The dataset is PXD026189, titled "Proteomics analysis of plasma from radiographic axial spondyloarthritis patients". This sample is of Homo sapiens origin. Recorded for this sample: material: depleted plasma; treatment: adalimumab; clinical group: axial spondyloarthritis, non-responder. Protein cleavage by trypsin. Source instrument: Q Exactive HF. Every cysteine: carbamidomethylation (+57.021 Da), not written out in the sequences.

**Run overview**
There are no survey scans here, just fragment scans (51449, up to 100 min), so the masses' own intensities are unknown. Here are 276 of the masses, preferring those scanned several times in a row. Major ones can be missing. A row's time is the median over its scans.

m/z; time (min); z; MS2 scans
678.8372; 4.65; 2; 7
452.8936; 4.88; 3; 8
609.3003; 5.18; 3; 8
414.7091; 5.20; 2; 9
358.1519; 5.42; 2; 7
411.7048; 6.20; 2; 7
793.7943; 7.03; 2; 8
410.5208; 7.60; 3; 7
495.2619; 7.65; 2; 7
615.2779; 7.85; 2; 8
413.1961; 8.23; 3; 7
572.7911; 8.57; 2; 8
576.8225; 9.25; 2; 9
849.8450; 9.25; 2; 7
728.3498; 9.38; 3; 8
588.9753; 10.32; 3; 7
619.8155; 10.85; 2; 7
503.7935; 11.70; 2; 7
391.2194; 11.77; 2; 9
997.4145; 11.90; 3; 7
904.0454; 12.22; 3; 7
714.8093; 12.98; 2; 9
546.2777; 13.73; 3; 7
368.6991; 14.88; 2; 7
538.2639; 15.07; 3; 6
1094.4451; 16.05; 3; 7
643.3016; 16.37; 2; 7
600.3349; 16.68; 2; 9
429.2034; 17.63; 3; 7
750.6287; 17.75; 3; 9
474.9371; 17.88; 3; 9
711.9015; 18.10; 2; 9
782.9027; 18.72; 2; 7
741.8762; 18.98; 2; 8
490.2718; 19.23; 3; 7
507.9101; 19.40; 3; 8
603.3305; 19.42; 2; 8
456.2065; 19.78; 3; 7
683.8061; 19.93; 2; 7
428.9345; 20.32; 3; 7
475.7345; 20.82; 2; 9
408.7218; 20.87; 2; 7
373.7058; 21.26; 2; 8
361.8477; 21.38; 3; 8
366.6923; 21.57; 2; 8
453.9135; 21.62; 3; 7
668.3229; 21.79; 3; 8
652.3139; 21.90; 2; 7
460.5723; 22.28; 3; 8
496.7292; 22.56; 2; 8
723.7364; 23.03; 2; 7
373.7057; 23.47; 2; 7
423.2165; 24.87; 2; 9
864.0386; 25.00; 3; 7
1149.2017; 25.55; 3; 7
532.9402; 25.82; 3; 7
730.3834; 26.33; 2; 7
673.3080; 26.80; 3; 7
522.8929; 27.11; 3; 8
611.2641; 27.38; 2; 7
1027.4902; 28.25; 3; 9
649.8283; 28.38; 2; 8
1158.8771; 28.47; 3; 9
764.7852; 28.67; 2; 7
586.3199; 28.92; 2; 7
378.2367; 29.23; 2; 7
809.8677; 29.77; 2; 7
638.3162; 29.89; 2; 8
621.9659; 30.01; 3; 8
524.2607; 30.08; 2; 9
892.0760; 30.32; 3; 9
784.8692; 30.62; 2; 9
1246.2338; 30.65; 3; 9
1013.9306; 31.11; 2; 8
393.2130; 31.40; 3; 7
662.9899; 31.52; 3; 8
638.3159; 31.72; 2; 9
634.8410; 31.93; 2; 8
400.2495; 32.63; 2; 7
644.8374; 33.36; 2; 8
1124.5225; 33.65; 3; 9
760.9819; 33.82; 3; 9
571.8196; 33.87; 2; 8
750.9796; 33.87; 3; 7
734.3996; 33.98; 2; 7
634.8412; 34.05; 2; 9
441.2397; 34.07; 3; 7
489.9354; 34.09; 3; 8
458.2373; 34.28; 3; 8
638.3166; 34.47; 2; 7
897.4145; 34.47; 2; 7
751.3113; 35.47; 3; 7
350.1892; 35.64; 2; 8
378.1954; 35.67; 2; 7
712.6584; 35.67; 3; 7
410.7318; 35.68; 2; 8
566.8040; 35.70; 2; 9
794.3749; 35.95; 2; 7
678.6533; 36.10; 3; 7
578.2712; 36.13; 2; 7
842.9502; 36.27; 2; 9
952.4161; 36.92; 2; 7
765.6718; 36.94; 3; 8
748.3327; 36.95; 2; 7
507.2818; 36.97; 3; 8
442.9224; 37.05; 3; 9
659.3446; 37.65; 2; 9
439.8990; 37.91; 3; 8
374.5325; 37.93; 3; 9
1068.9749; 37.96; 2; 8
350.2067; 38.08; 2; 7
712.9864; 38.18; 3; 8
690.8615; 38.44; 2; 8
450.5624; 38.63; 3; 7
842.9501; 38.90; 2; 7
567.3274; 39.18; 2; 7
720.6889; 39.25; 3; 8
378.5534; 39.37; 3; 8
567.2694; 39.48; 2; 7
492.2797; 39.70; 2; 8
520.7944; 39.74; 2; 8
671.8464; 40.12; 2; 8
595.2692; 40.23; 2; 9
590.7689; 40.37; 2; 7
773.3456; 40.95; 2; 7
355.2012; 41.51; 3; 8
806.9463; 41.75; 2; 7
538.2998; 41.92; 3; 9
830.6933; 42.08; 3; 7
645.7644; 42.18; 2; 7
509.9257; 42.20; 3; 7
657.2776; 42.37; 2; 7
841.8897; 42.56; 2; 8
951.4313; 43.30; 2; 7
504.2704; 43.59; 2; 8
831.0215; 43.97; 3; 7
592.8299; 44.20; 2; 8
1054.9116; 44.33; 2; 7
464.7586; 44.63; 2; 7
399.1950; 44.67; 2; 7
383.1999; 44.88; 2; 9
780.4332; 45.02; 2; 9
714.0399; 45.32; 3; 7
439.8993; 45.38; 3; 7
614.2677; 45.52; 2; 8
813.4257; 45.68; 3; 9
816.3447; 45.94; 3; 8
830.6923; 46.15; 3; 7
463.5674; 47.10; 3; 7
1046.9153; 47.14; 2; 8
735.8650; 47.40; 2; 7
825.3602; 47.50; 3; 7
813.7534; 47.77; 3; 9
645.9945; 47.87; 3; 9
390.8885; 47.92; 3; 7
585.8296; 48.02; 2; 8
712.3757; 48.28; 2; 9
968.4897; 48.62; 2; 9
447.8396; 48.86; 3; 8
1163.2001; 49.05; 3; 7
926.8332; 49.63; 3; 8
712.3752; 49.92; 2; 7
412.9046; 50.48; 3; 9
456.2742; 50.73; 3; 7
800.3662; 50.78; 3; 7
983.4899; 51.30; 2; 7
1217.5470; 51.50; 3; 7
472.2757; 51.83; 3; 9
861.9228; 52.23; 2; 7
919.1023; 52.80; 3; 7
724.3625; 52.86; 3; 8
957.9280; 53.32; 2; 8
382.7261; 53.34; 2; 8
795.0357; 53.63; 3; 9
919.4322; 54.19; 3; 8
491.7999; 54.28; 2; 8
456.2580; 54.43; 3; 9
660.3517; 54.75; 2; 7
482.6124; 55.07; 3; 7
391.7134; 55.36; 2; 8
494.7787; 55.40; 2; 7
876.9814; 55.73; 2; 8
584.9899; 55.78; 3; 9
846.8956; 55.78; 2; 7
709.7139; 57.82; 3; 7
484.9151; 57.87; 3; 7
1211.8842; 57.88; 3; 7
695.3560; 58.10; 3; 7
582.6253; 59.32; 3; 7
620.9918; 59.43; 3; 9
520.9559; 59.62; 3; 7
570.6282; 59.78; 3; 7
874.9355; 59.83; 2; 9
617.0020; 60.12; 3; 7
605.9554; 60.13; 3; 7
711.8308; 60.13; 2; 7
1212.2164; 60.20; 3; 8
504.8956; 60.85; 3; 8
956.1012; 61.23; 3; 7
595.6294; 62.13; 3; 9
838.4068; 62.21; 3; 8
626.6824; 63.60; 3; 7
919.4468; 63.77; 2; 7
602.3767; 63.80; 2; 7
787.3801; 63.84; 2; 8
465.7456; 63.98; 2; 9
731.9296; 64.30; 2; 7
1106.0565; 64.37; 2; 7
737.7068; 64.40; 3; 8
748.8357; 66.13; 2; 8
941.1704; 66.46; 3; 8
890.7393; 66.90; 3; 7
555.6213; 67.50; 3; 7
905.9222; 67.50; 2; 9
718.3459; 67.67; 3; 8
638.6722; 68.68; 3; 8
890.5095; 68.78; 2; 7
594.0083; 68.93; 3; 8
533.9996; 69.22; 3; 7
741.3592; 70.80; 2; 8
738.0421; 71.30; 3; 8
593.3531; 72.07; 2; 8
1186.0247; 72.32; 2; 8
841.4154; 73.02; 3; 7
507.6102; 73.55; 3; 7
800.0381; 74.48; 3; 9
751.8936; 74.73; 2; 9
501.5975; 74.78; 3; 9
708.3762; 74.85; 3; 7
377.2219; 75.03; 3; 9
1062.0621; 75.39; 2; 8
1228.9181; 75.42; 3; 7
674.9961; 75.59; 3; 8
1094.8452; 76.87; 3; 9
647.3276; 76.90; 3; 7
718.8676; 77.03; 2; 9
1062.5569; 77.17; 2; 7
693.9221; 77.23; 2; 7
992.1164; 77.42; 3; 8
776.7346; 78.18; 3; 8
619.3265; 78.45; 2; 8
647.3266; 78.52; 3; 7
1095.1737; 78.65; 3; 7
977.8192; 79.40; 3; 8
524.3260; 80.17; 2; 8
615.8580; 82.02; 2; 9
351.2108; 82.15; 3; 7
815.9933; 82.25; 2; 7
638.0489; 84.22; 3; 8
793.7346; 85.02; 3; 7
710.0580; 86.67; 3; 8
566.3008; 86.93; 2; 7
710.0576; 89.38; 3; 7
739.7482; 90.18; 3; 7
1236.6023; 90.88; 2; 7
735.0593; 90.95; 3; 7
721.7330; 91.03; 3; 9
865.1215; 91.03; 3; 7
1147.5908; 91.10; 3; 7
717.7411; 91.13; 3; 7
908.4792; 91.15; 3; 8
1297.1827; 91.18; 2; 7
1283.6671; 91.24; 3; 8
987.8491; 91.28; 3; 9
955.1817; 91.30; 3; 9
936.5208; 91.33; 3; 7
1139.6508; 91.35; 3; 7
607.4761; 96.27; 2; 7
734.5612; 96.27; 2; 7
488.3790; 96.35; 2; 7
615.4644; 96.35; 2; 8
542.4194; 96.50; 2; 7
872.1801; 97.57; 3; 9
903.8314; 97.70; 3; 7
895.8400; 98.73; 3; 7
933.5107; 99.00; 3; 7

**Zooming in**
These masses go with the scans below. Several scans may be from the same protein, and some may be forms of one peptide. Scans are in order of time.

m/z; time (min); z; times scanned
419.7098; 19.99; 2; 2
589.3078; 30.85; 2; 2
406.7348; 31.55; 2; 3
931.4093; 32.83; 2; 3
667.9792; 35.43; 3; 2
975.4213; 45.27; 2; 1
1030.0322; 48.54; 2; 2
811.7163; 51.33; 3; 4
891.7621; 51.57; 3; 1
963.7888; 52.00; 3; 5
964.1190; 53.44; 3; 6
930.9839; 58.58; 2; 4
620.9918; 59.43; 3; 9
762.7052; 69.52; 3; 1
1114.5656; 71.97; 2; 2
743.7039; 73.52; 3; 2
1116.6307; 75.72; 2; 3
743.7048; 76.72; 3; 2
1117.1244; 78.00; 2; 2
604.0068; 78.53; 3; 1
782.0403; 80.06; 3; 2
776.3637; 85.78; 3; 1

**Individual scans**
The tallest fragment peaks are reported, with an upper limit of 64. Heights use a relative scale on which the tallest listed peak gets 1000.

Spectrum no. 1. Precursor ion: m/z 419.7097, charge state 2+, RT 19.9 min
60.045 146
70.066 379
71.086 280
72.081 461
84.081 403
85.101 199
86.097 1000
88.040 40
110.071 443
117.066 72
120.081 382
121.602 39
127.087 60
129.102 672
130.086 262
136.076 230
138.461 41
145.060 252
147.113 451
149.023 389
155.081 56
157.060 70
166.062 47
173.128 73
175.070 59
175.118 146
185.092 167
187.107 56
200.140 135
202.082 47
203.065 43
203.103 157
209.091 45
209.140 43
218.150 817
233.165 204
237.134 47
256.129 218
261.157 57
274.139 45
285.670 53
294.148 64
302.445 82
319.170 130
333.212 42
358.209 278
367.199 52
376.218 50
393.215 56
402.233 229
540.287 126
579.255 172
Peptide candidates: {"SGGPFVM[Oxidation]K": "high, 99%"}
From: Prothrombin (F2, P00734)
Matched peaks:
m/z 60.045: a(1)
m/z 70.066: Imm-P
m/z 72.081: Imm-V
m/z 84.081: Imm-K-NH3
m/z 117.066: a(2)
m/z 120.081: Imm-F
m/z 129.102: y(1)-H2O
m/z 130.086: y(1)-NH3
m/z 145.060: b(2)
m/z 147.113: y(1)
m/z 202.082: b(3)
m/z 294.148: y(2)
m/z 319.170: y(5)^2+
m/z 393.215: y(3)
m/z 540.287: y(4)

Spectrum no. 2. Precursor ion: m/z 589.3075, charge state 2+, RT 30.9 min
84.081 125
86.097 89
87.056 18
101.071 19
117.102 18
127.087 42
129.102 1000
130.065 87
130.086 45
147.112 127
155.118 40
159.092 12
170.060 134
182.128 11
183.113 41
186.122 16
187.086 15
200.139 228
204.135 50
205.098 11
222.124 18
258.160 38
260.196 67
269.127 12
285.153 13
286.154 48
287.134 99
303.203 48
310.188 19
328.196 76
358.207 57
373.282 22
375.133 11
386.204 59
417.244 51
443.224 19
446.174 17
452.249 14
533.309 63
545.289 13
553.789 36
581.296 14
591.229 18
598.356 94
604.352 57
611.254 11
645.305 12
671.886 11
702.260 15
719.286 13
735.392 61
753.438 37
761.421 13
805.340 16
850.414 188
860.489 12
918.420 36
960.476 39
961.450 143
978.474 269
Peptide candidates: {"AKQDMACLLK": "high, 99%"}
From: Keratin, type II cuticular Hb5 (KRT85, P78386) (or a close relative), a common contaminant
Matched peaks:
m/z 84.081: Imm-K-NH3
m/z 86.097: Imm-L/I
m/z 101.071: Imm-Q
m/z 129.102: y(1)-H2O
m/z 130.086: y(1)-NH3
m/z 147.112: y(1)
m/z 182.128: b(2)-H2O
m/z 183.113: b(2)-NH3
m/z 200.139: b(2)
m/z 260.196: y(2)
m/z 310.188: b(3)-H2O
m/z 328.196: b(3)
m/z 373.282: y(3)
m/z 375.133: int QDM
m/z 443.224: b(4)
m/z 533.309: y(4)
m/z 553.789: y(9)^2+
m/z 604.352: y(5)
m/z 645.305: b(6)
m/z 735.392: y(6)
m/z 805.340: b(7)
m/z 850.414: y(7)
m/z 918.420: b(8)
m/z 960.476: y(8)-H2O
m/z 961.450: y(8)-NH3
m/z 978.474: y(8)

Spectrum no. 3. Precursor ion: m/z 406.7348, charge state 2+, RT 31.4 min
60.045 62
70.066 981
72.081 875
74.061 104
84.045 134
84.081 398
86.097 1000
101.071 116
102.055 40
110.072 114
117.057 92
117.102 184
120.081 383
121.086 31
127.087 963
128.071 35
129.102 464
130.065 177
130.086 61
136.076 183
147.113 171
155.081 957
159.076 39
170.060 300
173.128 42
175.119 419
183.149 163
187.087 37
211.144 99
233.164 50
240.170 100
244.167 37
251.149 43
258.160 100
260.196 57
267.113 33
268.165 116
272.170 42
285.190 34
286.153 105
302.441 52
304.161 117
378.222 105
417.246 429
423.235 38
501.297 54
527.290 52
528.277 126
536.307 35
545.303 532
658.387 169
Peptide candidates: {"GPLQLER": "high, 99%"}
From: Leucine-rich alpha-2-glycoprotein (LRG1, P02750)
Matched peaks:
m/z 70.066: Imm-P
m/z 84.045: Imm-E-H2O
m/z 86.097: Imm-L/I
m/z 101.071: Imm-Q
m/z 102.055: Imm-E
m/z 127.087: a(2)
m/z 155.081: b(2)
m/z 175.119: y(1)
m/z 183.149: int PL-CO
m/z 211.144: int PL
m/z 240.170: a(3)
m/z 268.165: b(3)
m/z 286.153: y(2)-H2O
m/z 304.161: y(2)
m/z 378.222: y(6)^2+
m/z 417.246: y(3)
m/z 527.290: y(4)-H2O
m/z 528.277: y(4)-NH3
m/z 545.303: y(4)
m/z 658.387: y(5)

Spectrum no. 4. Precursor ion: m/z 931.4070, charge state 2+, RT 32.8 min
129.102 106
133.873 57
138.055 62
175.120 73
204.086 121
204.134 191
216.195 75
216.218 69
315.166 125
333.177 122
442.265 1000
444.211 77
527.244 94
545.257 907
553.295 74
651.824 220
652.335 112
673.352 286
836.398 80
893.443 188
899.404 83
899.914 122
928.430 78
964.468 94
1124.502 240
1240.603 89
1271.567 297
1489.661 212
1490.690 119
Peptide candidates: {"ITDNM[Oxidation]FCAGYKPDEGK": "high, 99%"}
From: Prothrombin (F2, P00734)
Matched peaks:
m/z 129.102: y(1)-H2O
m/z 204.134: y(2)
m/z 315.166: y(3)-H2O
m/z 333.177: y(3)
m/z 444.211: b(4)
m/z 527.244: y(5)-H2O
m/z 545.257: y(5)
m/z 673.352: y(6)
m/z 893.443: y(8)
m/z 899.404: precursor-CH4SO^2+
m/z 899.914: precursor-CH4SO^2+ iso1
m/z 964.468: y(9)
m/z 1124.502: y(10)
m/z 1271.567: y(11)

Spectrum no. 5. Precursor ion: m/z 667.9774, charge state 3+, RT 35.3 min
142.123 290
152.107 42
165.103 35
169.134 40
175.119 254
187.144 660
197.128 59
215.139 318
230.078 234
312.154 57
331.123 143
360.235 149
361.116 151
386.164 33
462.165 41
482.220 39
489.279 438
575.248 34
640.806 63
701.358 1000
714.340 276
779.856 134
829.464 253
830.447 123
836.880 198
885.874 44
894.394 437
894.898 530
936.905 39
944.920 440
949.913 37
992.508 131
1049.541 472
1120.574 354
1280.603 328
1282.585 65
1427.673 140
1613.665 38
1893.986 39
Peptide candidates: {"ITDNMFCAGYKPDEGKR": "high, 99%"}
From: Prothrombin (F2, P00734)
Matched peaks:
m/z 175.119: y(1)
m/z 187.144: a(2)
m/z 197.128: b(2)-H2O
m/z 215.139: b(2)
m/z 230.078: int DN
m/z 312.154: b(3)-H2O
m/z 331.123: int TDN
m/z 360.235: y(3)
m/z 361.116: int DNM
m/z 462.165: int TDNM
m/z 489.279: y(4)
m/z 575.248: b(5)
m/z 640.806: y(11)^2+
m/z 701.358: y(6)
m/z 714.340: y(12)^2+
m/z 779.856: y(13)^2+
m/z 836.880: y(14)^2+
m/z 885.874: y(15)-NH3^2+
m/z 894.394: y(15)^2+
m/z 894.898: y(15)^2+ iso1
m/z 944.920: y(16)^2+
m/z 992.508: y(8)
m/z 1049.541: y(9)
m/z 1120.574: y(10)
m/z 1280.603: y(11)
m/z 1427.673: y(12)

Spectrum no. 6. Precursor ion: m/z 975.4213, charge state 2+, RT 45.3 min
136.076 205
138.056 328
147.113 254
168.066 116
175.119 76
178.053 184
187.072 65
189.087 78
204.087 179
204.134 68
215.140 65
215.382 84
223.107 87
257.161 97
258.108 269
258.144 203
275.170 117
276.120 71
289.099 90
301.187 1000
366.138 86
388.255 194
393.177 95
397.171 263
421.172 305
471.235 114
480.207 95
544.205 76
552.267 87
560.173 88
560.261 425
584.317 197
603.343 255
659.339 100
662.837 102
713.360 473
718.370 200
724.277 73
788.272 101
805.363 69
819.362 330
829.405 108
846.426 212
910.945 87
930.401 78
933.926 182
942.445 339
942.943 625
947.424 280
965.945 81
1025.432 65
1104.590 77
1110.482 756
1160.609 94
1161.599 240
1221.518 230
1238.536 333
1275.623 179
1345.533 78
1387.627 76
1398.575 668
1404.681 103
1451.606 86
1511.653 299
Peptide candidates: no peptide assigned

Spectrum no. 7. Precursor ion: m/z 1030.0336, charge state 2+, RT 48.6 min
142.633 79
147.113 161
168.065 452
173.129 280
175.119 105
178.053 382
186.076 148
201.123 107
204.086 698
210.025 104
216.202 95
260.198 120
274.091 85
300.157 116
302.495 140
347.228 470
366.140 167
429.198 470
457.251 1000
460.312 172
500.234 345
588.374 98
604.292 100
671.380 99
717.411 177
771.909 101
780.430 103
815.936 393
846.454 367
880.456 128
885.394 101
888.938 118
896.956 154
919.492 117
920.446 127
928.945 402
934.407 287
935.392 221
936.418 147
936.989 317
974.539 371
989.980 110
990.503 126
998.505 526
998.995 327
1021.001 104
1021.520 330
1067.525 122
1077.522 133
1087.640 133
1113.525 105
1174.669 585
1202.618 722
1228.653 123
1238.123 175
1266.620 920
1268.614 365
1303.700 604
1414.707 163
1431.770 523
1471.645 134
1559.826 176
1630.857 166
Peptide candidates: {"ADLEAQQESLKEEQLSLK": "high, 99%"}
From: Keratin, type I cuticular Ha8 (KRT38, O76015) (or a close relative), a common contaminant
Matched peaks:
m/z 147.113: y(1)
m/z 173.129: int SL-CO
m/z 201.123: int SL
m/z 260.198: y(2)
m/z 300.157: b(3)
m/z 347.228: y(3)
m/z 429.198: b(4)
m/z 460.312: y(4)
m/z 500.234: b(5)
m/z 588.374: y(5)
m/z 717.411: y(6)
m/z 771.909: y(13)-NH3^2+
m/z 815.936: y(14)^2+
m/z 846.454: y(7)
m/z 880.456: y(15)^2+
m/z 885.394: b(8)
m/z 936.989: y(16)^2+
m/z 974.539: y(8)
m/z 1021.520: precursor-NH3^2+
m/z 1087.640: y(9)
m/z 1174.669: y(10)
m/z 1303.700: y(11)
m/z 1431.770: y(12)
m/z 1559.826: y(13)
m/z 1630.857: y(14)

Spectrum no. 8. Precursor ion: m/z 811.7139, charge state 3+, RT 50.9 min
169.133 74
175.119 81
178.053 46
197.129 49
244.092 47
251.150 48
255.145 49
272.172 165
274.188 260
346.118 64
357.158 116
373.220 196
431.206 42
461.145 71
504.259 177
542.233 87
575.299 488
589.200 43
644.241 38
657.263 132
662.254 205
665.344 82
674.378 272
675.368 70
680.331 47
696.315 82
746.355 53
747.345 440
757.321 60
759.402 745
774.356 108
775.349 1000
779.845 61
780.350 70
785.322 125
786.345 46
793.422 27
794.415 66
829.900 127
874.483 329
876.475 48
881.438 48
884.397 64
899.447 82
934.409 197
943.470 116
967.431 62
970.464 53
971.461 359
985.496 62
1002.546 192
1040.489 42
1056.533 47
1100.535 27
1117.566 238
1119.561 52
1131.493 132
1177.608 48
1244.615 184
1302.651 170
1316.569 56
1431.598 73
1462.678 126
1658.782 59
Peptide candidates: {"RQ[Deamidated]ECSIPVCGQDQVTVAMTPR": "fairly high, 95%"}
From: Prothrombin (F2, P00734)
Matched peaks:
m/z 169.133: int PV-CO
m/z 175.119: y(1)
m/z 197.129: int PV
m/z 244.092: int QD
m/z 255.145: y(2)-NH3
m/z 272.172: y(2)
m/z 346.118: int CGQ
m/z 357.158: int PVC
m/z 373.220: y(3)
m/z 461.145: int CGQD
m/z 504.259: y(4)
m/z 575.299: y(5)
m/z 644.241: b(5)-H2O
m/z 657.263: int PVCGQD
m/z 662.254: b(5)
m/z 747.345: a(6)
m/z 757.321: b(6)-H2O
m/z 775.349: b(6)
m/z 829.900: y(15)^2+
m/z 874.483: y(8)
m/z 943.470: a(8)
m/z 971.461: b(8)
m/z 1002.546: y(9)
m/z 1100.535: y(10)-NH3
m/z 1117.566: y(10)
m/z 1131.493: b(9)
m/z 1302.651: y(12)
m/z 1316.569: b(11)
m/z 1431.598: b(12)
m/z 1462.678: y(13)
m/z 1658.782: y(15)

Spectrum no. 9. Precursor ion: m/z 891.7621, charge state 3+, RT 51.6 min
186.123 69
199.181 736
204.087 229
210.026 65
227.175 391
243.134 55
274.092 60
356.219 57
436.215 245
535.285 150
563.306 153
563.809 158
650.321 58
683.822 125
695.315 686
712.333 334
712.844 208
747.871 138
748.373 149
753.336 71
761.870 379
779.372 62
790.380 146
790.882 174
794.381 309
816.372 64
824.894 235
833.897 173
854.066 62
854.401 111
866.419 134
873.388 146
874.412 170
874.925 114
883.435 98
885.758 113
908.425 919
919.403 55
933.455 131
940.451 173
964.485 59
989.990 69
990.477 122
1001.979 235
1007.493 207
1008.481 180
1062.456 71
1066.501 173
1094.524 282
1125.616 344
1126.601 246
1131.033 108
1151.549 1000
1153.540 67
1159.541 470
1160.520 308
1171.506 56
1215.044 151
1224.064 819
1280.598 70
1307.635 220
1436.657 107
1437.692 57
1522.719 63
Peptide candidates: {"LLEGEEHRLCEGVGSVNVCVSSSR": "high, 99%"}
From: Keratin, type II cuticular Hb5 (KRT85, P78386) (or a close relative), a common contaminant
Matched peaks:
m/z 199.181: a(2)
m/z 227.175: b(2)
m/z 243.134: int LE
m/z 356.219: b(3)
m/z 436.215: y(4)
m/z 535.285: y(5)
m/z 683.822: b(11)^2+
m/z 695.315: y(6)
m/z 712.333: b(12)^2+
m/z 761.870: b(13)^2+
m/z 790.380: b(14)^2+
m/z 790.882: b(14)^2+ iso1
m/z 794.381: y(7)
m/z 816.372: y(22)^3+
m/z 824.894: b(15)-H2O^2+
m/z 833.897: b(15)^2+
m/z 854.066: y(23)^3+
m/z 854.401: y(23)^3+ iso1
m/z 874.925: b(16)-NH3^2+
m/z 883.435: b(16)^2+
m/z 885.758: precursor-H2O^3+
m/z 908.425: y(8)
m/z 933.455: y(17)^2+
m/z 940.451: b(17)^2+
m/z 964.485: b(8)
m/z 989.990: b(18)^2+
m/z 1001.979: y(18)^2+
m/z 1007.493: y(9)
m/z 1066.501: y(19)^2+
m/z 1094.524: y(10)
m/z 1131.033: y(20)^2+
m/z 1151.549: y(11)
m/z 1159.541: y(21)^2+
m/z 1215.044: y(22)-H2O^2+
m/z 1224.064: y(22)^2+
m/z 1280.598: y(23)^2+
m/z 1307.635: y(13)
m/z 1522.719: b(13)

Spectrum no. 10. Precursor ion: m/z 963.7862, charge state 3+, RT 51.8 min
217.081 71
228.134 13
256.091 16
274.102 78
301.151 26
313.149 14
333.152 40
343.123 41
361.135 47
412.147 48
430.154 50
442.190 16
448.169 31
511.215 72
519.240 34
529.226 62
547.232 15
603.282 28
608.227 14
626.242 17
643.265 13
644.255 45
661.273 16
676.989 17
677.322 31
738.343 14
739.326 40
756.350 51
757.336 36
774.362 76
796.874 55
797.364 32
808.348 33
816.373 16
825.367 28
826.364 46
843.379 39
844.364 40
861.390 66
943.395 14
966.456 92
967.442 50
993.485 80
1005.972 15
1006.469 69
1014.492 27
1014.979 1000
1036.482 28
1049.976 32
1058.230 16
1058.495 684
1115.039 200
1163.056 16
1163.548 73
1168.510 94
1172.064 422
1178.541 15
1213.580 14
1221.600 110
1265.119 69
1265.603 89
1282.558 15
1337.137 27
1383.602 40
Peptide candidates: {"SEGSSVNLSPPLEQCVPDRGQ[Deamidated]QYQGR": "very low, 35%", "SEGSSVNLSPPLEQCVPDRGQQYQ[Deamidated]GR": "very low, 30%", "SEGSSVNLSPPLEQCVPDRGQQ[Deamidated]YQGR": "very low, 30%"}
From: Prothrombin (F2, P00734)
Matched peaks (top candidate):
m/z 217.081: b(2)
m/z 228.134: int NL
m/z 256.091: b(3)-H2O
m/z 274.102: b(3)
m/z 301.151: int SVN
m/z 343.123: b(4)-H2O
m/z 361.135: b(4)
m/z 430.154: b(5)-H2O
m/z 448.169: b(5)
m/z 519.240: a(6)
m/z 529.226: b(6)-H2O
m/z 547.232: b(6)
m/z 603.282: y(10)^2+
m/z 643.265: b(7)-H2O
m/z 644.255: b(7)-NH3
m/z 661.273: b(7)
m/z 756.350: b(8)-H2O
m/z 757.336: b(8)-NH3
m/z 774.362: b(8)
m/z 796.874: y(13)^2+
m/z 843.379: b(9)-H2O
m/z 844.364: b(9)-NH3
m/z 861.390: b(9)
m/z 966.456: y(16)^2+
m/z 993.485: y(8)
m/z 1005.972: y(17)-H2O^2+
m/z 1006.469: y(17)-NH3^2+
m/z 1014.979: y(17)^2+
m/z 1049.976: y(18)-NH3^2+
m/z 1058.495: y(18)^2+
m/z 1115.039: y(19)^2+
m/z 1163.056: y(20)-H2O^2+
m/z 1163.548: y(20)-NH3^2+
m/z 1172.064: y(20)^2+
m/z 1221.600: y(21)^2+
m/z 1265.119: y(22)^2+
m/z 1265.603: b(23)^2+
m/z 1337.137: y(24)^2+

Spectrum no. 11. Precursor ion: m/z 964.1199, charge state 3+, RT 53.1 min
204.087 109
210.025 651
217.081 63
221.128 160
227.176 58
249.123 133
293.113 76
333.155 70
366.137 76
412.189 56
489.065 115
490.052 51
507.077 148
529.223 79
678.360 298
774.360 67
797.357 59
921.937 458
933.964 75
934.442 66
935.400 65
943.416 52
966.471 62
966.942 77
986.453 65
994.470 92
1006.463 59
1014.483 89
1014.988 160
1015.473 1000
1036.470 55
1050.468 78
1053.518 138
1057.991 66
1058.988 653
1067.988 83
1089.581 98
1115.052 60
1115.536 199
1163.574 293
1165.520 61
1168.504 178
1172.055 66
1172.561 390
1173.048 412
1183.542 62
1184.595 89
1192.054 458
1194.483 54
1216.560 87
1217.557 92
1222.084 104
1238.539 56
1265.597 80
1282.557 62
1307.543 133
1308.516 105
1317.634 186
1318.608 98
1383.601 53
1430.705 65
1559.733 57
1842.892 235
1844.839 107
Peptide candidates: {"SEGSSVNLSPPLEQCVPDRGQ[Deamidated]QYQ[Deamidated]GR": "very low, 30%", "SEGSSVNLSPPLEQCVPDRGQQ[Deamidated]YQ[Deamidated]GR": "very low, 25%", "SEGSSVNLSPPLEQCVPDRGQ[Deamidated]Q[Deamidated]YQGR": "very low, 20%"}
From: Prothrombin (F2, P00734), if the peptide is right
Matched peaks (top candidate):
m/z 217.081: b(2)
m/z 529.223: b(6)-H2O
m/z 774.360: b(8)
m/z 797.357: y(13)^2+
m/z 966.942: y(16)^2+
m/z 994.470: y(8)
m/z 1006.463: y(17)-H2O^2+
m/z 1015.473: y(17)^2+
m/z 1050.468: y(18)-NH3^2+
m/z 1058.988: y(18)^2+
m/z 1115.536: y(19)^2+
m/z 1172.561: y(20)^2+
m/z 1222.084: y(21)^2+

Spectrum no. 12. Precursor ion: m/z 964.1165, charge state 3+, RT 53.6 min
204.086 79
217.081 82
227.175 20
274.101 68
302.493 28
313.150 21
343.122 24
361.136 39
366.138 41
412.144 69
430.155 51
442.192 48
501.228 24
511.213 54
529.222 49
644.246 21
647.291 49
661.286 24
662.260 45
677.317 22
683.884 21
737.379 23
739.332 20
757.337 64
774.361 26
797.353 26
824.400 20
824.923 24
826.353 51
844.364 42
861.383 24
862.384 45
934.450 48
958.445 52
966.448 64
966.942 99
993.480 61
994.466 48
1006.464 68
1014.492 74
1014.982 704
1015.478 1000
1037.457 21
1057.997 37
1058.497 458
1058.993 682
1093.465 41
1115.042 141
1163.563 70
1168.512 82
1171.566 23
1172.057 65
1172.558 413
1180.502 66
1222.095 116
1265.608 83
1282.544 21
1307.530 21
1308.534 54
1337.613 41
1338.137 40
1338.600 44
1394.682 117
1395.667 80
Peptide candidates: {"SEGSSVN[Deamidated]LSPPLEQCVPDRGQ[Deamidated]QYQGR": "very low, 30%", "SEGSSVN[Deamidated]LSPPLEQCVPDRGQQYQ[Deamidated]GR": "very low, 25%", "SEGSSVN[Deamidated]LSPPLEQCVPDRGQQ[Deamidated]YQGR": "very low, 25%", "SEGSSVN[Deamidated]LSPPLEQ[Deamidated]CVPDRGQQYQGR": "very low, 5%"}
From: Prothrombin (F2, P00734)
Matched peaks (top candidate):
m/z 217.081: b(2)
m/z 274.101: b(3)
m/z 343.122: b(4)-H2O
m/z 361.136: b(4)
m/z 430.155: b(5)-H2O
m/z 529.222: b(6)-H2O
m/z 644.246: b(7)-H2O
m/z 662.260: b(7)
m/z 757.337: b(8)-H2O
m/z 844.364: b(9)-H2O
m/z 861.383: y(14)^2+
m/z 862.384: b(9)
m/z 958.445: precursor-NH3^3+
m/z 966.448: y(16)^2+
m/z 966.942: y(16)^2+ iso1
m/z 993.480: y(8)
m/z 1006.464: y(17)-NH3^2+
m/z 1014.982: y(17)^2+
m/z 1015.478: y(17)^2+ iso1
m/z 1058.497: y(18)^2+
m/z 1058.993: y(18)^2+ iso1
m/z 1115.042: y(19)^2+
m/z 1163.563: y(20)-H2O^2+
m/z 1172.558: y(20)^2+
m/z 1222.095: y(21)^2+
m/z 1265.608: y(22)^2+
m/z 1337.613: y(24)^2+

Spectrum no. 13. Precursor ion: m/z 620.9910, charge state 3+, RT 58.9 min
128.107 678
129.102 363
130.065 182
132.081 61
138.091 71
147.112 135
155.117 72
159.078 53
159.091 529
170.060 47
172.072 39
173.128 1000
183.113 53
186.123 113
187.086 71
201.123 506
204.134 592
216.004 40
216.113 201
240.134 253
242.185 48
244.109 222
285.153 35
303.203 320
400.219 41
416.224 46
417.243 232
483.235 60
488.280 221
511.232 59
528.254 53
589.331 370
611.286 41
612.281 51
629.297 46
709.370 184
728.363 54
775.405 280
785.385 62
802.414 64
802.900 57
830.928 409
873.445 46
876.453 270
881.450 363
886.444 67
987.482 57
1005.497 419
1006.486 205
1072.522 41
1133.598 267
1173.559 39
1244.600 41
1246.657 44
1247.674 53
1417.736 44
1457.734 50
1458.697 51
Peptide candidates: {"VTGWGNLKETWTANVGK": "high, 99%"}
From: Prothrombin (F2, P00734)
Matched peaks:
m/z 129.102: y(1)-H2O
m/z 147.112: y(1)
m/z 159.078: int TG
m/z 159.091: Imm-W
m/z 172.072: int GN
m/z 173.128: a(2)
m/z 183.113: b(2)-H2O
m/z 186.123: y(2)-H2O
m/z 201.123: b(2)
m/z 204.134: y(2)
m/z 216.113: int GW-CO
m/z 240.134: b(3)-H2O
m/z 242.185: int LK
m/z 244.109: int GW
m/z 285.153: int GNL
m/z 303.203: y(3)
m/z 400.219: y(4)-NH3
m/z 417.243: y(4)
m/z 483.235: b(5)-H2O
m/z 488.280: y(5)
m/z 589.331: y(6)
m/z 709.370: y(13)^2+
m/z 728.363: b(7)
m/z 775.405: y(7)
m/z 802.414: y(14)^2+
m/z 830.928: y(15)^2+
m/z 876.453: y(8)
m/z 881.450: y(16)^2+
m/z 987.482: y(9)-H2O
m/z 1005.497: y(9)
m/z 1133.598: y(10)
m/z 1246.657: y(11)
m/z 1417.736: y(13)

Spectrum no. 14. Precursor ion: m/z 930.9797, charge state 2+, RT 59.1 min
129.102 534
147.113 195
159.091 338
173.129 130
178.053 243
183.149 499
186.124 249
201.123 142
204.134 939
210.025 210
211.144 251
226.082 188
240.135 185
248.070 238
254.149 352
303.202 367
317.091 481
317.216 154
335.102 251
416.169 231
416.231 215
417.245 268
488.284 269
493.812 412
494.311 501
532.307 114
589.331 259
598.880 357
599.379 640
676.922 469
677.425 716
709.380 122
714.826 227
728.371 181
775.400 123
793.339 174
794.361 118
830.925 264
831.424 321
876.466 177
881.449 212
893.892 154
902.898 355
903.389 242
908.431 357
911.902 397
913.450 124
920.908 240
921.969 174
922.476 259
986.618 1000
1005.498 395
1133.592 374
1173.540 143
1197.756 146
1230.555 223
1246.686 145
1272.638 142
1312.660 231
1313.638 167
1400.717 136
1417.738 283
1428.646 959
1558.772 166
The same neutral mass as scan 13, at another charge and at about the same time. Shared peaks include that scan's y(6), y(8), y(9), y(10), y(13), y(13)^2+, y(15)^2+ and y(16)^2+.
Peptide candidates: {"VTGWGNLKETWTANVGK": "high, 99%"}
From: Prothrombin (F2, P00734)
Matched peaks:
m/z 129.102: y(1)-H2O
m/z 147.113: y(1)
m/z 159.091: Imm-W
m/z 173.129: a(2)
m/z 186.124: y(2)-H2O
m/z 201.123: b(2)
m/z 204.134: y(2)
m/z 240.135: b(3)-H2O
m/z 303.202: y(3)
m/z 417.245: y(4)
m/z 488.284: y(5)
m/z 589.331: y(6)
m/z 709.380: y(13)^2+
m/z 728.371: b(7)
m/z 830.925: y(15)^2+
m/z 831.424: y(15)^2+ iso1
m/z 876.466: y(8)
m/z 881.449: y(16)^2+
m/z 921.969: precursor-H2O^2+
m/z 922.476: precursor-NH3^2+
m/z 1005.498: y(9)
m/z 1133.592: y(10)
m/z 1246.686: y(11)
m/z 1272.638: b(11)
m/z 1400.717: y(13)-NH3
m/z 1417.738: y(13)
m/z 1558.772: b(14)

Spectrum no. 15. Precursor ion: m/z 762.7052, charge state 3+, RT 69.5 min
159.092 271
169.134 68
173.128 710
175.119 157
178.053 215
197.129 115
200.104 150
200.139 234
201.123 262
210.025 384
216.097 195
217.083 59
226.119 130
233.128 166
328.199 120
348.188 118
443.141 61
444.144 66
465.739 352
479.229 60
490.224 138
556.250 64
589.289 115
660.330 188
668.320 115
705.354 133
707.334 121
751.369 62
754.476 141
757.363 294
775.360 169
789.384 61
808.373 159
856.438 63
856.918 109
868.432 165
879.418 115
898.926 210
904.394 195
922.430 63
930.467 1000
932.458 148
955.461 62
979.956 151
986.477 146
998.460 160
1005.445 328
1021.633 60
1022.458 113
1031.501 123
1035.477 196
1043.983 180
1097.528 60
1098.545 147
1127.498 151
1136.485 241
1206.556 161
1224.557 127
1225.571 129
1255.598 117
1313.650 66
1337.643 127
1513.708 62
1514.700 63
Relative to scan 2, this peptide measures about 1108.49 Da heavier. Recurring here: that scan's b(2) and b(3). Shifted by that mass: that scan's y(1) to 1255.598 (y(10) here).
Peptide candidates: {"AKQDMACLLKEYQEVMNSK": "high, 99%"}
From: Keratin, type II cuticular Hb5 (KRT85, P78386) (or a close relative), a common contaminant
Matched peaks:
m/z 200.139: b(2)
m/z 328.199: b(3)
m/z 348.188: y(3)
m/z 479.229: y(4)
m/z 556.250: b(5)-H2O
m/z 707.334: y(6)
m/z 856.918: y(14)^2+
m/z 922.430: y(15)^2+
m/z 979.956: y(16)^2+
m/z 998.460: y(8)
m/z 1031.501: b(9)
m/z 1035.477: y(17)-NH3^2+
m/z 1043.983: y(17)^2+
m/z 1127.498: y(9)
m/z 1255.598: y(10)

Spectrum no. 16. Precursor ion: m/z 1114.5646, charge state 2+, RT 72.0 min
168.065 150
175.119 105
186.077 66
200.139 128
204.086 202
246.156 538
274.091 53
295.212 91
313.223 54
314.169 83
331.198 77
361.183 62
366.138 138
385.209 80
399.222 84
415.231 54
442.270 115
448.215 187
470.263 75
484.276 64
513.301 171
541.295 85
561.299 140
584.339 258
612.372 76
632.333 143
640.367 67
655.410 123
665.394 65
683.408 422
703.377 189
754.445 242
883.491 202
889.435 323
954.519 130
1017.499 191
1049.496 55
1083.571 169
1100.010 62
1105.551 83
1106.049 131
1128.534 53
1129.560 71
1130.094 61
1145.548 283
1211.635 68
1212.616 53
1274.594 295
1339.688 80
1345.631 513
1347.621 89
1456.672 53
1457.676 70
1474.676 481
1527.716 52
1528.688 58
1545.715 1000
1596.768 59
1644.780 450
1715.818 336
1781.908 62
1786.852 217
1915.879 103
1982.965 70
Peptide candidates: {"AKLEAAVAEAEQQGEAALSDAR": "high, 99%"}
From: Keratin, type II cuticular Hb5 (KRT85, P78386) (or a close relative), a common contaminant
Matched peaks:
m/z 175.119: y(1)
m/z 200.139: b(2)
m/z 246.156: y(2)
m/z 295.212: b(3)-H2O
m/z 313.223: b(3)
m/z 314.169: int LEA
m/z 361.183: y(3)
m/z 385.209: int LEAA
m/z 442.270: b(4)
m/z 448.215: y(4)
m/z 513.301: b(5)
m/z 561.299: y(5)
m/z 584.339: b(6)
m/z 632.333: y(6)
m/z 655.410: a(7)
m/z 665.394: b(7)-H2O
m/z 683.408: b(7)
m/z 703.377: y(7)
m/z 754.445: b(8)
m/z 883.491: b(9)
m/z 889.435: y(9)
m/z 954.519: b(10)
m/z 1017.499: y(10)
m/z 1083.571: b(11)
m/z 1105.551: precursor-H2O^2+
m/z 1106.049: precursor-NH3^2+
m/z 1128.534: y(11)-NH3
m/z 1145.548: y(11)
m/z 1211.635: b(12)
m/z 1274.594: y(12)
m/z 1339.688: b(13)
m/z 1345.631: y(13)
m/z 1456.672: y(14)-H2O
m/z 1457.676: y(14)-H2O iso1
m/z 1474.676: y(14)
m/z 1528.688: y(15)-NH3
m/z 1545.715: y(15)
m/z 1644.780: y(16)
m/z 1715.818: y(17)
m/z 1786.852: y(18)
m/z 1982.965: b(20)

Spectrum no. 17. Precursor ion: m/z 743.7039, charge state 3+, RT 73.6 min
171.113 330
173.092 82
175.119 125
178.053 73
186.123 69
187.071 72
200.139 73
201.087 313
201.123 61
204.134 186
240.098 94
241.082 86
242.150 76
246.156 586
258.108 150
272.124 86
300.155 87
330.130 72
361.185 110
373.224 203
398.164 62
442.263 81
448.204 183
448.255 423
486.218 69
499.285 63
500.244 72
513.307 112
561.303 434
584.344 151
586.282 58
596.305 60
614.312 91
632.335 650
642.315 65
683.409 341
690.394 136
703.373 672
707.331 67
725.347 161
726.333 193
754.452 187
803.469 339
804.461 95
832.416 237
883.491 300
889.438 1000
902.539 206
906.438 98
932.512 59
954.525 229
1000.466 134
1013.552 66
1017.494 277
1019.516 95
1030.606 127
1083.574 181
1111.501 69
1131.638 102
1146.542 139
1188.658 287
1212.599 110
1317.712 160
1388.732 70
Relative to scan 16, the neutral mass is about 0.98 Da heavier. Recurring here: scan 16's y(1), y(2), y(3), y(5), y(6), y(7), y(9) and y(10). Moved by the same mass: that scan's b(12) to 1212.599, y(11) to 1146.542.
Peptide candidates: {"AKLEAAVAEAEQ[Deamidated]QGEAALSDAR": "high, 98%"}
From: Keratin, type II cuticular Hb5 (KRT85, P78386) (or a close relative), a common contaminant
Matched peaks:
m/z 171.113: int AV
m/z 173.092: int EA-CO
m/z 175.119: y(1)
m/z 187.071: int GE
m/z 200.139: b(2)
m/z 201.087: int EA
m/z 201.123: int LS
m/z 242.150: int AAV
m/z 246.156: y(2)
m/z 258.108: int Q[Deamidated]Q
m/z 272.124: int EAA
m/z 300.155: int VAE
m/z 330.130: int EAE
m/z 361.185: y(3)
m/z 442.263: b(4)
m/z 500.244: y(10)-H2O^2+
m/z 513.307: b(5)
m/z 561.303: y(5)
m/z 584.344: b(6)
m/z 632.335: y(6)
m/z 683.409: b(7)
m/z 703.373: y(7)
m/z 754.452: b(8)
m/z 832.416: y(8)
m/z 883.491: b(9)
m/z 889.438: y(9)
m/z 954.525: b(10)
m/z 1000.466: y(10)-NH3
m/z 1017.494: y(10)
m/z 1083.574: b(11)
m/z 1146.542: y(11)
m/z 1212.599: b(12)

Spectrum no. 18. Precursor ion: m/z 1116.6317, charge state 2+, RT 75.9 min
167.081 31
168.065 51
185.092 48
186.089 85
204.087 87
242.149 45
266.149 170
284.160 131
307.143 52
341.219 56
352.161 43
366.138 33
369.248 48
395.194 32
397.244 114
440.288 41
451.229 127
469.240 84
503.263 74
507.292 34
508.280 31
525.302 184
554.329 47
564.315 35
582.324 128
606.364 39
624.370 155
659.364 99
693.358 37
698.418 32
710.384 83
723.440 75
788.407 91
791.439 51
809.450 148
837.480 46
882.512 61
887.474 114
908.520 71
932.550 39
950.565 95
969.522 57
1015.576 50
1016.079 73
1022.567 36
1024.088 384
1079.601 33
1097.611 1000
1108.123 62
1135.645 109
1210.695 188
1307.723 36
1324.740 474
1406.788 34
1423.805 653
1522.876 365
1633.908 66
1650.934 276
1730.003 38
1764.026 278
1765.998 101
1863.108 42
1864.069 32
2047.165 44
Peptide candidates: {"GQPSVLQVVNLPIVERPVCK": "high, 99%"}
From: Prothrombin (F2, P00734)
Matched peaks:
m/z 167.081: int PS-H2O
m/z 185.092: int PS
m/z 186.089: b(2)
m/z 242.149: int LQ
m/z 266.149: int PSV-H2O
m/z 284.160: int PSV
m/z 307.143: y(2)
m/z 341.219: int VLQ
m/z 352.161: b(4)-H2O
m/z 397.244: int PSVL
m/z 440.288: int VLQV
m/z 451.229: b(5)-H2O
m/z 469.240: b(5)
m/z 503.263: y(4)
m/z 525.302: int PSVLQ
m/z 554.329: a(6)
m/z 564.315: b(6)-H2O
m/z 582.324: b(6)
m/z 624.370: int PSVLQV
m/z 659.364: y(5)
m/z 693.358: b(7)-NH3
m/z 710.384: b(7)
m/z 788.407: y(6)
m/z 791.439: b(8)-H2O
m/z 809.450: b(8)
m/z 882.512: y(15)^2+
m/z 887.474: y(7)
m/z 908.520: b(9)
m/z 1015.576: y(18)-NH3^2+
m/z 1016.079: y(18)-NH3^2+ iso1
m/z 1022.567: b(10)
m/z 1024.088: y(18)^2+
m/z 1079.601: y(9)-H2O
m/z 1097.611: y(9)
m/z 1108.123: precursor-NH3^2+
m/z 1135.645: b(11)
m/z 1210.695: y(10)
m/z 1307.723: y(11)-NH3
m/z 1324.740: y(11)
m/z 1406.788: y(12)-NH3
m/z 1423.805: y(12)
m/z 1522.876: y(13)
m/z 1633.908: y(14)-NH3
m/z 1650.934: y(14)
m/z 1730.003: b(16)
m/z 1764.026: y(15)
m/z 2047.165: y(18)

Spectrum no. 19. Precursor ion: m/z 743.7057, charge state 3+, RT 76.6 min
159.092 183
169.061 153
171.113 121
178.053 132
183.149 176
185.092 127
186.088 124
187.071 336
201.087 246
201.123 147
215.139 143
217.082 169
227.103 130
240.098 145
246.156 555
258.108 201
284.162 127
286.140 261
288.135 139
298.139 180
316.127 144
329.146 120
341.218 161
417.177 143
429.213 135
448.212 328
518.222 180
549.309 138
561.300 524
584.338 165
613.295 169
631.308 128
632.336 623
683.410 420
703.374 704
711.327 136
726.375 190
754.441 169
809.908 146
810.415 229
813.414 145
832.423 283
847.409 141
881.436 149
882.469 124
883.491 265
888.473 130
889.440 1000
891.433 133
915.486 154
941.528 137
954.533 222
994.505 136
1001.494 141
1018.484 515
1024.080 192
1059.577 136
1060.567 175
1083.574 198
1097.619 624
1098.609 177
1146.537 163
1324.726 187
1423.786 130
The same precursor as scan 17, but 3 min later. A modification may sit on another residue here, which would move the fragments between the two sites. Recurring here: that scan's b(11), y(2), y(5), y(6), y(7), y(8), y(9) and y(11).
Peptide candidates: {"AKLEAAVAEAEQQ[Deamidated]GEAALSDAR": "fairly high, 95%"}
From: Keratin, type II cuticular Hb5 (KRT85, P78386) (or a close relative), a common contaminant
Matched peaks:
m/z 171.113: int AV
m/z 187.071: int Q[Deamidated]G
m/z 201.087: int EA
m/z 201.123: int LS
m/z 240.098: int EQ-H2O
m/z 246.156: y(2)
m/z 258.108: int EQ
m/z 284.162: b(6)-NH3^2+
m/z 329.146: int AEQ
m/z 448.212: y(4)
m/z 561.300: y(5)
m/z 584.338: b(6)
m/z 632.336: y(6)
m/z 683.410: b(7)
m/z 703.374: y(7)
m/z 754.441: b(8)
m/z 832.423: y(8)
m/z 883.491: b(9)
m/z 889.440: y(9)
m/z 954.533: b(10)
m/z 1018.484: y(10)
m/z 1083.574: b(11)
m/z 1146.537: y(11)

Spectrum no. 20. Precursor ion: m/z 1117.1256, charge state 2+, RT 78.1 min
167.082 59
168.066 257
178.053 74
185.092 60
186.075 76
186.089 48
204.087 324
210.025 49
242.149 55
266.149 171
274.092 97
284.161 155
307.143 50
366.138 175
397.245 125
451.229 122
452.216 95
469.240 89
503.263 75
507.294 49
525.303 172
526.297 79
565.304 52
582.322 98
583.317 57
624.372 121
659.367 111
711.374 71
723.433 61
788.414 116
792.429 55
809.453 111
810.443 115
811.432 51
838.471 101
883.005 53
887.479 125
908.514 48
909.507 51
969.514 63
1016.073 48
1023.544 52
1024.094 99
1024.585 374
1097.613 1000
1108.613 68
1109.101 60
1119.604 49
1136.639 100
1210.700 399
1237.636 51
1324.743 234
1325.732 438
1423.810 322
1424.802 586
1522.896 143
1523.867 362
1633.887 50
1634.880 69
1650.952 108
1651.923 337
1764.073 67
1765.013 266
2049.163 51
Against scan 18, this peptide measures about 0.99 Da heavier. Shared peaks include that scan's y(5), y(6), y(7), y(9), y(10), y(11), y(12) and y(13). Moved by the same mass: that scan's b(7) to 711.374, b(8) to 810.443, b(9) to 909.507, b(10) to 1023.544, b(11) to 1136.639.
Peptide candidates: {"GQPSVLQ[Deamidated]VVNLPIVERPVCK": "low, 60%", "GQPSVLQVVN[Deamidated]LPIVERPVCK": "very low, 35%"}
From: Prothrombin (F2, P00734)
Matched peaks (top candidate):
m/z 167.082: int PS-H2O
m/z 185.092: int PS
m/z 186.089: b(2)
m/z 266.149: int PSV-H2O
m/z 284.161: int PSV
m/z 307.143: y(2)
m/z 397.245: int PSVL
m/z 451.229: b(5)-H2O
m/z 452.216: b(5)-NH3
m/z 469.240: b(5)
m/z 503.263: y(4)
m/z 565.304: b(6)-NH3
m/z 582.322: b(6)
m/z 659.367: y(5)
m/z 711.374: b(7)
m/z 788.414: y(6)
m/z 792.429: b(8)-H2O
m/z 810.443: b(8)
m/z 883.005: y(15)^2+
m/z 887.479: y(7)
m/z 909.507: b(9)
m/z 1016.073: y(18)-NH3^2+
m/z 1023.544: b(10)
m/z 1024.585: y(18)^2+
m/z 1097.613: y(9)
m/z 1108.613: precursor-NH3^2+
m/z 1119.604: b(11)-NH3
m/z 1136.639: b(11)
m/z 1210.700: y(10)
m/z 1324.743: y(11)
m/z 1423.810: y(12)
m/z 1522.896: y(13)
m/z 1633.887: y(14)-H2O
m/z 1634.880: y(14)-NH3
m/z 1651.923: y(14)
m/z 1765.013: y(15)

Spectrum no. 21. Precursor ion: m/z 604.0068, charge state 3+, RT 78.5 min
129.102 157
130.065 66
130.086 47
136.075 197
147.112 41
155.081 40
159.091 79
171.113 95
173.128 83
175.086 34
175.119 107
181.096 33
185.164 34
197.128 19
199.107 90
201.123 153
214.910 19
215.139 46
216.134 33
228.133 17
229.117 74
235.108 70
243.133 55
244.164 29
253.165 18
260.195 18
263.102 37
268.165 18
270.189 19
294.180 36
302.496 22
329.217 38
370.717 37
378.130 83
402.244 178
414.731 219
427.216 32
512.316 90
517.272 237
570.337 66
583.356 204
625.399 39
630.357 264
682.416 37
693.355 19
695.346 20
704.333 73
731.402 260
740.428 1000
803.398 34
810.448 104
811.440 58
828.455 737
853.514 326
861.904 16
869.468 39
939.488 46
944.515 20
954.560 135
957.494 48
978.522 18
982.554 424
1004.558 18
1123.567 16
Peptide candidates: {"LRIELDIEPTIDLNR": "high, 99%"}
From: Keratin, type I cuticular Ha8 (KRT38, O76015) (or a close relative), a common contaminant
Matched peaks:
m/z 171.113: int PT-CO
m/z 175.119: y(1)
m/z 181.096: int PT-H2O
m/z 197.128: int TI-H2O
m/z 199.107: int PT
m/z 201.123: int LD-CO
m/z 215.139: int TI
m/z 228.133: int LN
m/z 229.117: int LD
m/z 243.133: int IE
m/z 253.165: b(2)-NH3
m/z 270.189: b(2)
m/z 370.717: b(6)^2+
m/z 402.244: y(3)
m/z 414.731: y(7)^2+
m/z 427.216: int PTID
m/z 512.316: b(4)
m/z 517.272: y(4)
m/z 625.399: b(5)
m/z 630.357: y(5)
m/z 731.402: y(6)
m/z 740.428: b(6)
m/z 810.448: y(7)-H2O
m/z 828.455: y(7)
m/z 853.514: b(7)
m/z 939.488: y(8)-H2O
m/z 954.560: a(8)
m/z 957.494: y(8)
m/z 982.554: b(8)

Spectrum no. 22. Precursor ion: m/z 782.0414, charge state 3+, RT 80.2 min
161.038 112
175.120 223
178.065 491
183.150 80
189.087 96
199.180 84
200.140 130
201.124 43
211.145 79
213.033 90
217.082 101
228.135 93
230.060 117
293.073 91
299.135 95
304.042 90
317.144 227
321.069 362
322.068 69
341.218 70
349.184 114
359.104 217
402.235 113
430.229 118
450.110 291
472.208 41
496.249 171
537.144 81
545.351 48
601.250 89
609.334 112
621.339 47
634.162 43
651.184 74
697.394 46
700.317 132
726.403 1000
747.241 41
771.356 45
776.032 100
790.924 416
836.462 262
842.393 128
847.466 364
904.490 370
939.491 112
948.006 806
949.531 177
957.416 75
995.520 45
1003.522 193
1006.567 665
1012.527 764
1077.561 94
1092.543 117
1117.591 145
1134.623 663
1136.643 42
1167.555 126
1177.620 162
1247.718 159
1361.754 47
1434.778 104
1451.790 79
Peptide candidates: {"CCESNLEPLFSGYIETLRR": "high, 99%"}
From: Keratin, type II cuticular Hb5 (KRT85, P78386) (or a close relative), a common contaminant
Matched peaks:
m/z 175.120: y(1)
m/z 183.150: int PL-CO
m/z 189.087: int ES-CO
m/z 200.140: int NL-CO
m/z 211.145: int PL
m/z 217.082: int ES
m/z 228.135: int NL
m/z 293.073: a(2)
m/z 321.069: b(2)
m/z 450.110: b(3)
m/z 537.144: b(4)
m/z 545.351: y(4)
m/z 621.339: y(10)^2+
m/z 634.162: b(5)-NH3
m/z 651.184: b(5)
m/z 726.403: y(12)^2+
m/z 747.241: b(6)-NH3
m/z 776.032: precursor-H2O^3+
m/z 790.924: y(13)^2+
m/z 847.466: y(14)^2+
m/z 904.490: y(15)^2+
m/z 939.491: y(16)-NH3^2+
m/z 948.006: y(16)^2+
m/z 1003.522: y(17)-H2O^2+
m/z 1012.527: y(17)^2+
m/z 1077.561: y(9)-NH3
m/z 1092.543: y(18)^2+
m/z 1434.778: y(12)-NH3
m/z 1451.790: y(12)

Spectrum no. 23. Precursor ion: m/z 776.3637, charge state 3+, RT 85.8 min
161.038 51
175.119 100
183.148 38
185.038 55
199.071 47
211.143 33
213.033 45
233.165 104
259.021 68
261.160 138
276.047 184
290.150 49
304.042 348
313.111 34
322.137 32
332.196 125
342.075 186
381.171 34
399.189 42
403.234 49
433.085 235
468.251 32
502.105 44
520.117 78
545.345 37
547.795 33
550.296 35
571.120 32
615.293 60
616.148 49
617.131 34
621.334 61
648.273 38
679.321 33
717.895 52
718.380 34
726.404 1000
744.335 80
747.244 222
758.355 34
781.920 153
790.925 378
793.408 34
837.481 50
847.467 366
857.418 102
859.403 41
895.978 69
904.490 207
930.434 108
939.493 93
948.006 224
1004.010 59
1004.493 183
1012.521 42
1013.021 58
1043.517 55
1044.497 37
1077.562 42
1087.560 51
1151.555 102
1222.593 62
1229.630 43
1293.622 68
Peptide candidates: unknown

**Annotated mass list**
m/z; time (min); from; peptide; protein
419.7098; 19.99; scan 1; SGGPFVM[Oxidation]K; F2
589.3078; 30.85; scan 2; AKQDMACLLK; KRT85 (or a close relative), a contaminant
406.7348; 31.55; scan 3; GPLQLER; LRG1
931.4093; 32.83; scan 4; ITDNM[Oxidation]FCAGYKPDEGK; F2
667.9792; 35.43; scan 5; ITDNMFCAGYKPDEGKR; F2
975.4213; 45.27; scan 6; no label; -
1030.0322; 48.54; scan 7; ADLEAQQESLKEEQLSLK; KRT38 (or a close relative), a contaminant
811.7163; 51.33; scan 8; RQ[Deamidated]ECSIPVCGQDQVTVAMTPR; F2
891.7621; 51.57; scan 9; LLEGEEHRLCEGVGSVNVCVSSSR; KRT85 (or a close relative), a contaminant
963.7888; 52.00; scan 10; SEGSSVNLSPPLEQCVPDRGQ[Deamidated]QYQGR (site uncertain); F2
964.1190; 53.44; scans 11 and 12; SEGSSVNLSPPLEQCVPDRGQ[Deamidated]QYQ[Deamidated]GR (only a guess); F2, if the peptide is right
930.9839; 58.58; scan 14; VTGWGNLKETWTANVGK; F2
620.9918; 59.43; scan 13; VTGWGNLKETWTANVGK; F2
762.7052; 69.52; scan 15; AKQDMACLLKEYQEVMNSK; KRT85 (or a close relative), a contaminant
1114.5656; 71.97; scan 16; AKLEAAVAEAEQQGEAALSDAR; KRT85 (or a close relative), a contaminant
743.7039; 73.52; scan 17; AKLEAAVAEAEQ[Deamidated]QGEAALSDAR; KRT85 (or a close relative), a contaminant
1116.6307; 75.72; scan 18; GQPSVLQVVNLPIVERPVCK; F2
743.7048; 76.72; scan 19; AKLEAAVAEAEQQ[Deamidated]GEAALSDAR; KRT85 (or a close relative), a contaminant
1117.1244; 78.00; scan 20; GQPSVLQ[Deamidated]VVNLPIVERPVCK (site uncertain); F2
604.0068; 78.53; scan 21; LRIELDIEPTIDLNR; KRT38 (or a close relative), a contaminant
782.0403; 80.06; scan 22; CCESNLEPLFSGYIETLRR; KRT85 (or a close relative), a contaminant
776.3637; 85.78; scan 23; no label; -

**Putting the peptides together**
- Scans 1, 4, 5, 8, 10, 12, 13, 14, 18 and 20: 7 peptides of Prothrombin (F2, P00734). These scans cover residues 178-224, 501-537, 544-560 and 568-575 of its 622 residues. Scan 11 may belong here too.
- Scans 2, 9, 15, 16, 17, 19 and 22: 5 peptides of Keratin, type II cuticular Hb5 (KRT85, P78386), a common contaminant. These scans cover residues 163-181, 361-382, 395-413 and 426-449 of its 507 residues. 2 of the peptides could also come from a close relative.
- Scans 7 and 21: 2 peptides of Keratin, type I cuticular Ha8 (KRT38, O76015), a common contaminant. These scans cover residues 222-239 and 257-271 of its 456 residues. 1 of the peptides could also come from a close relative.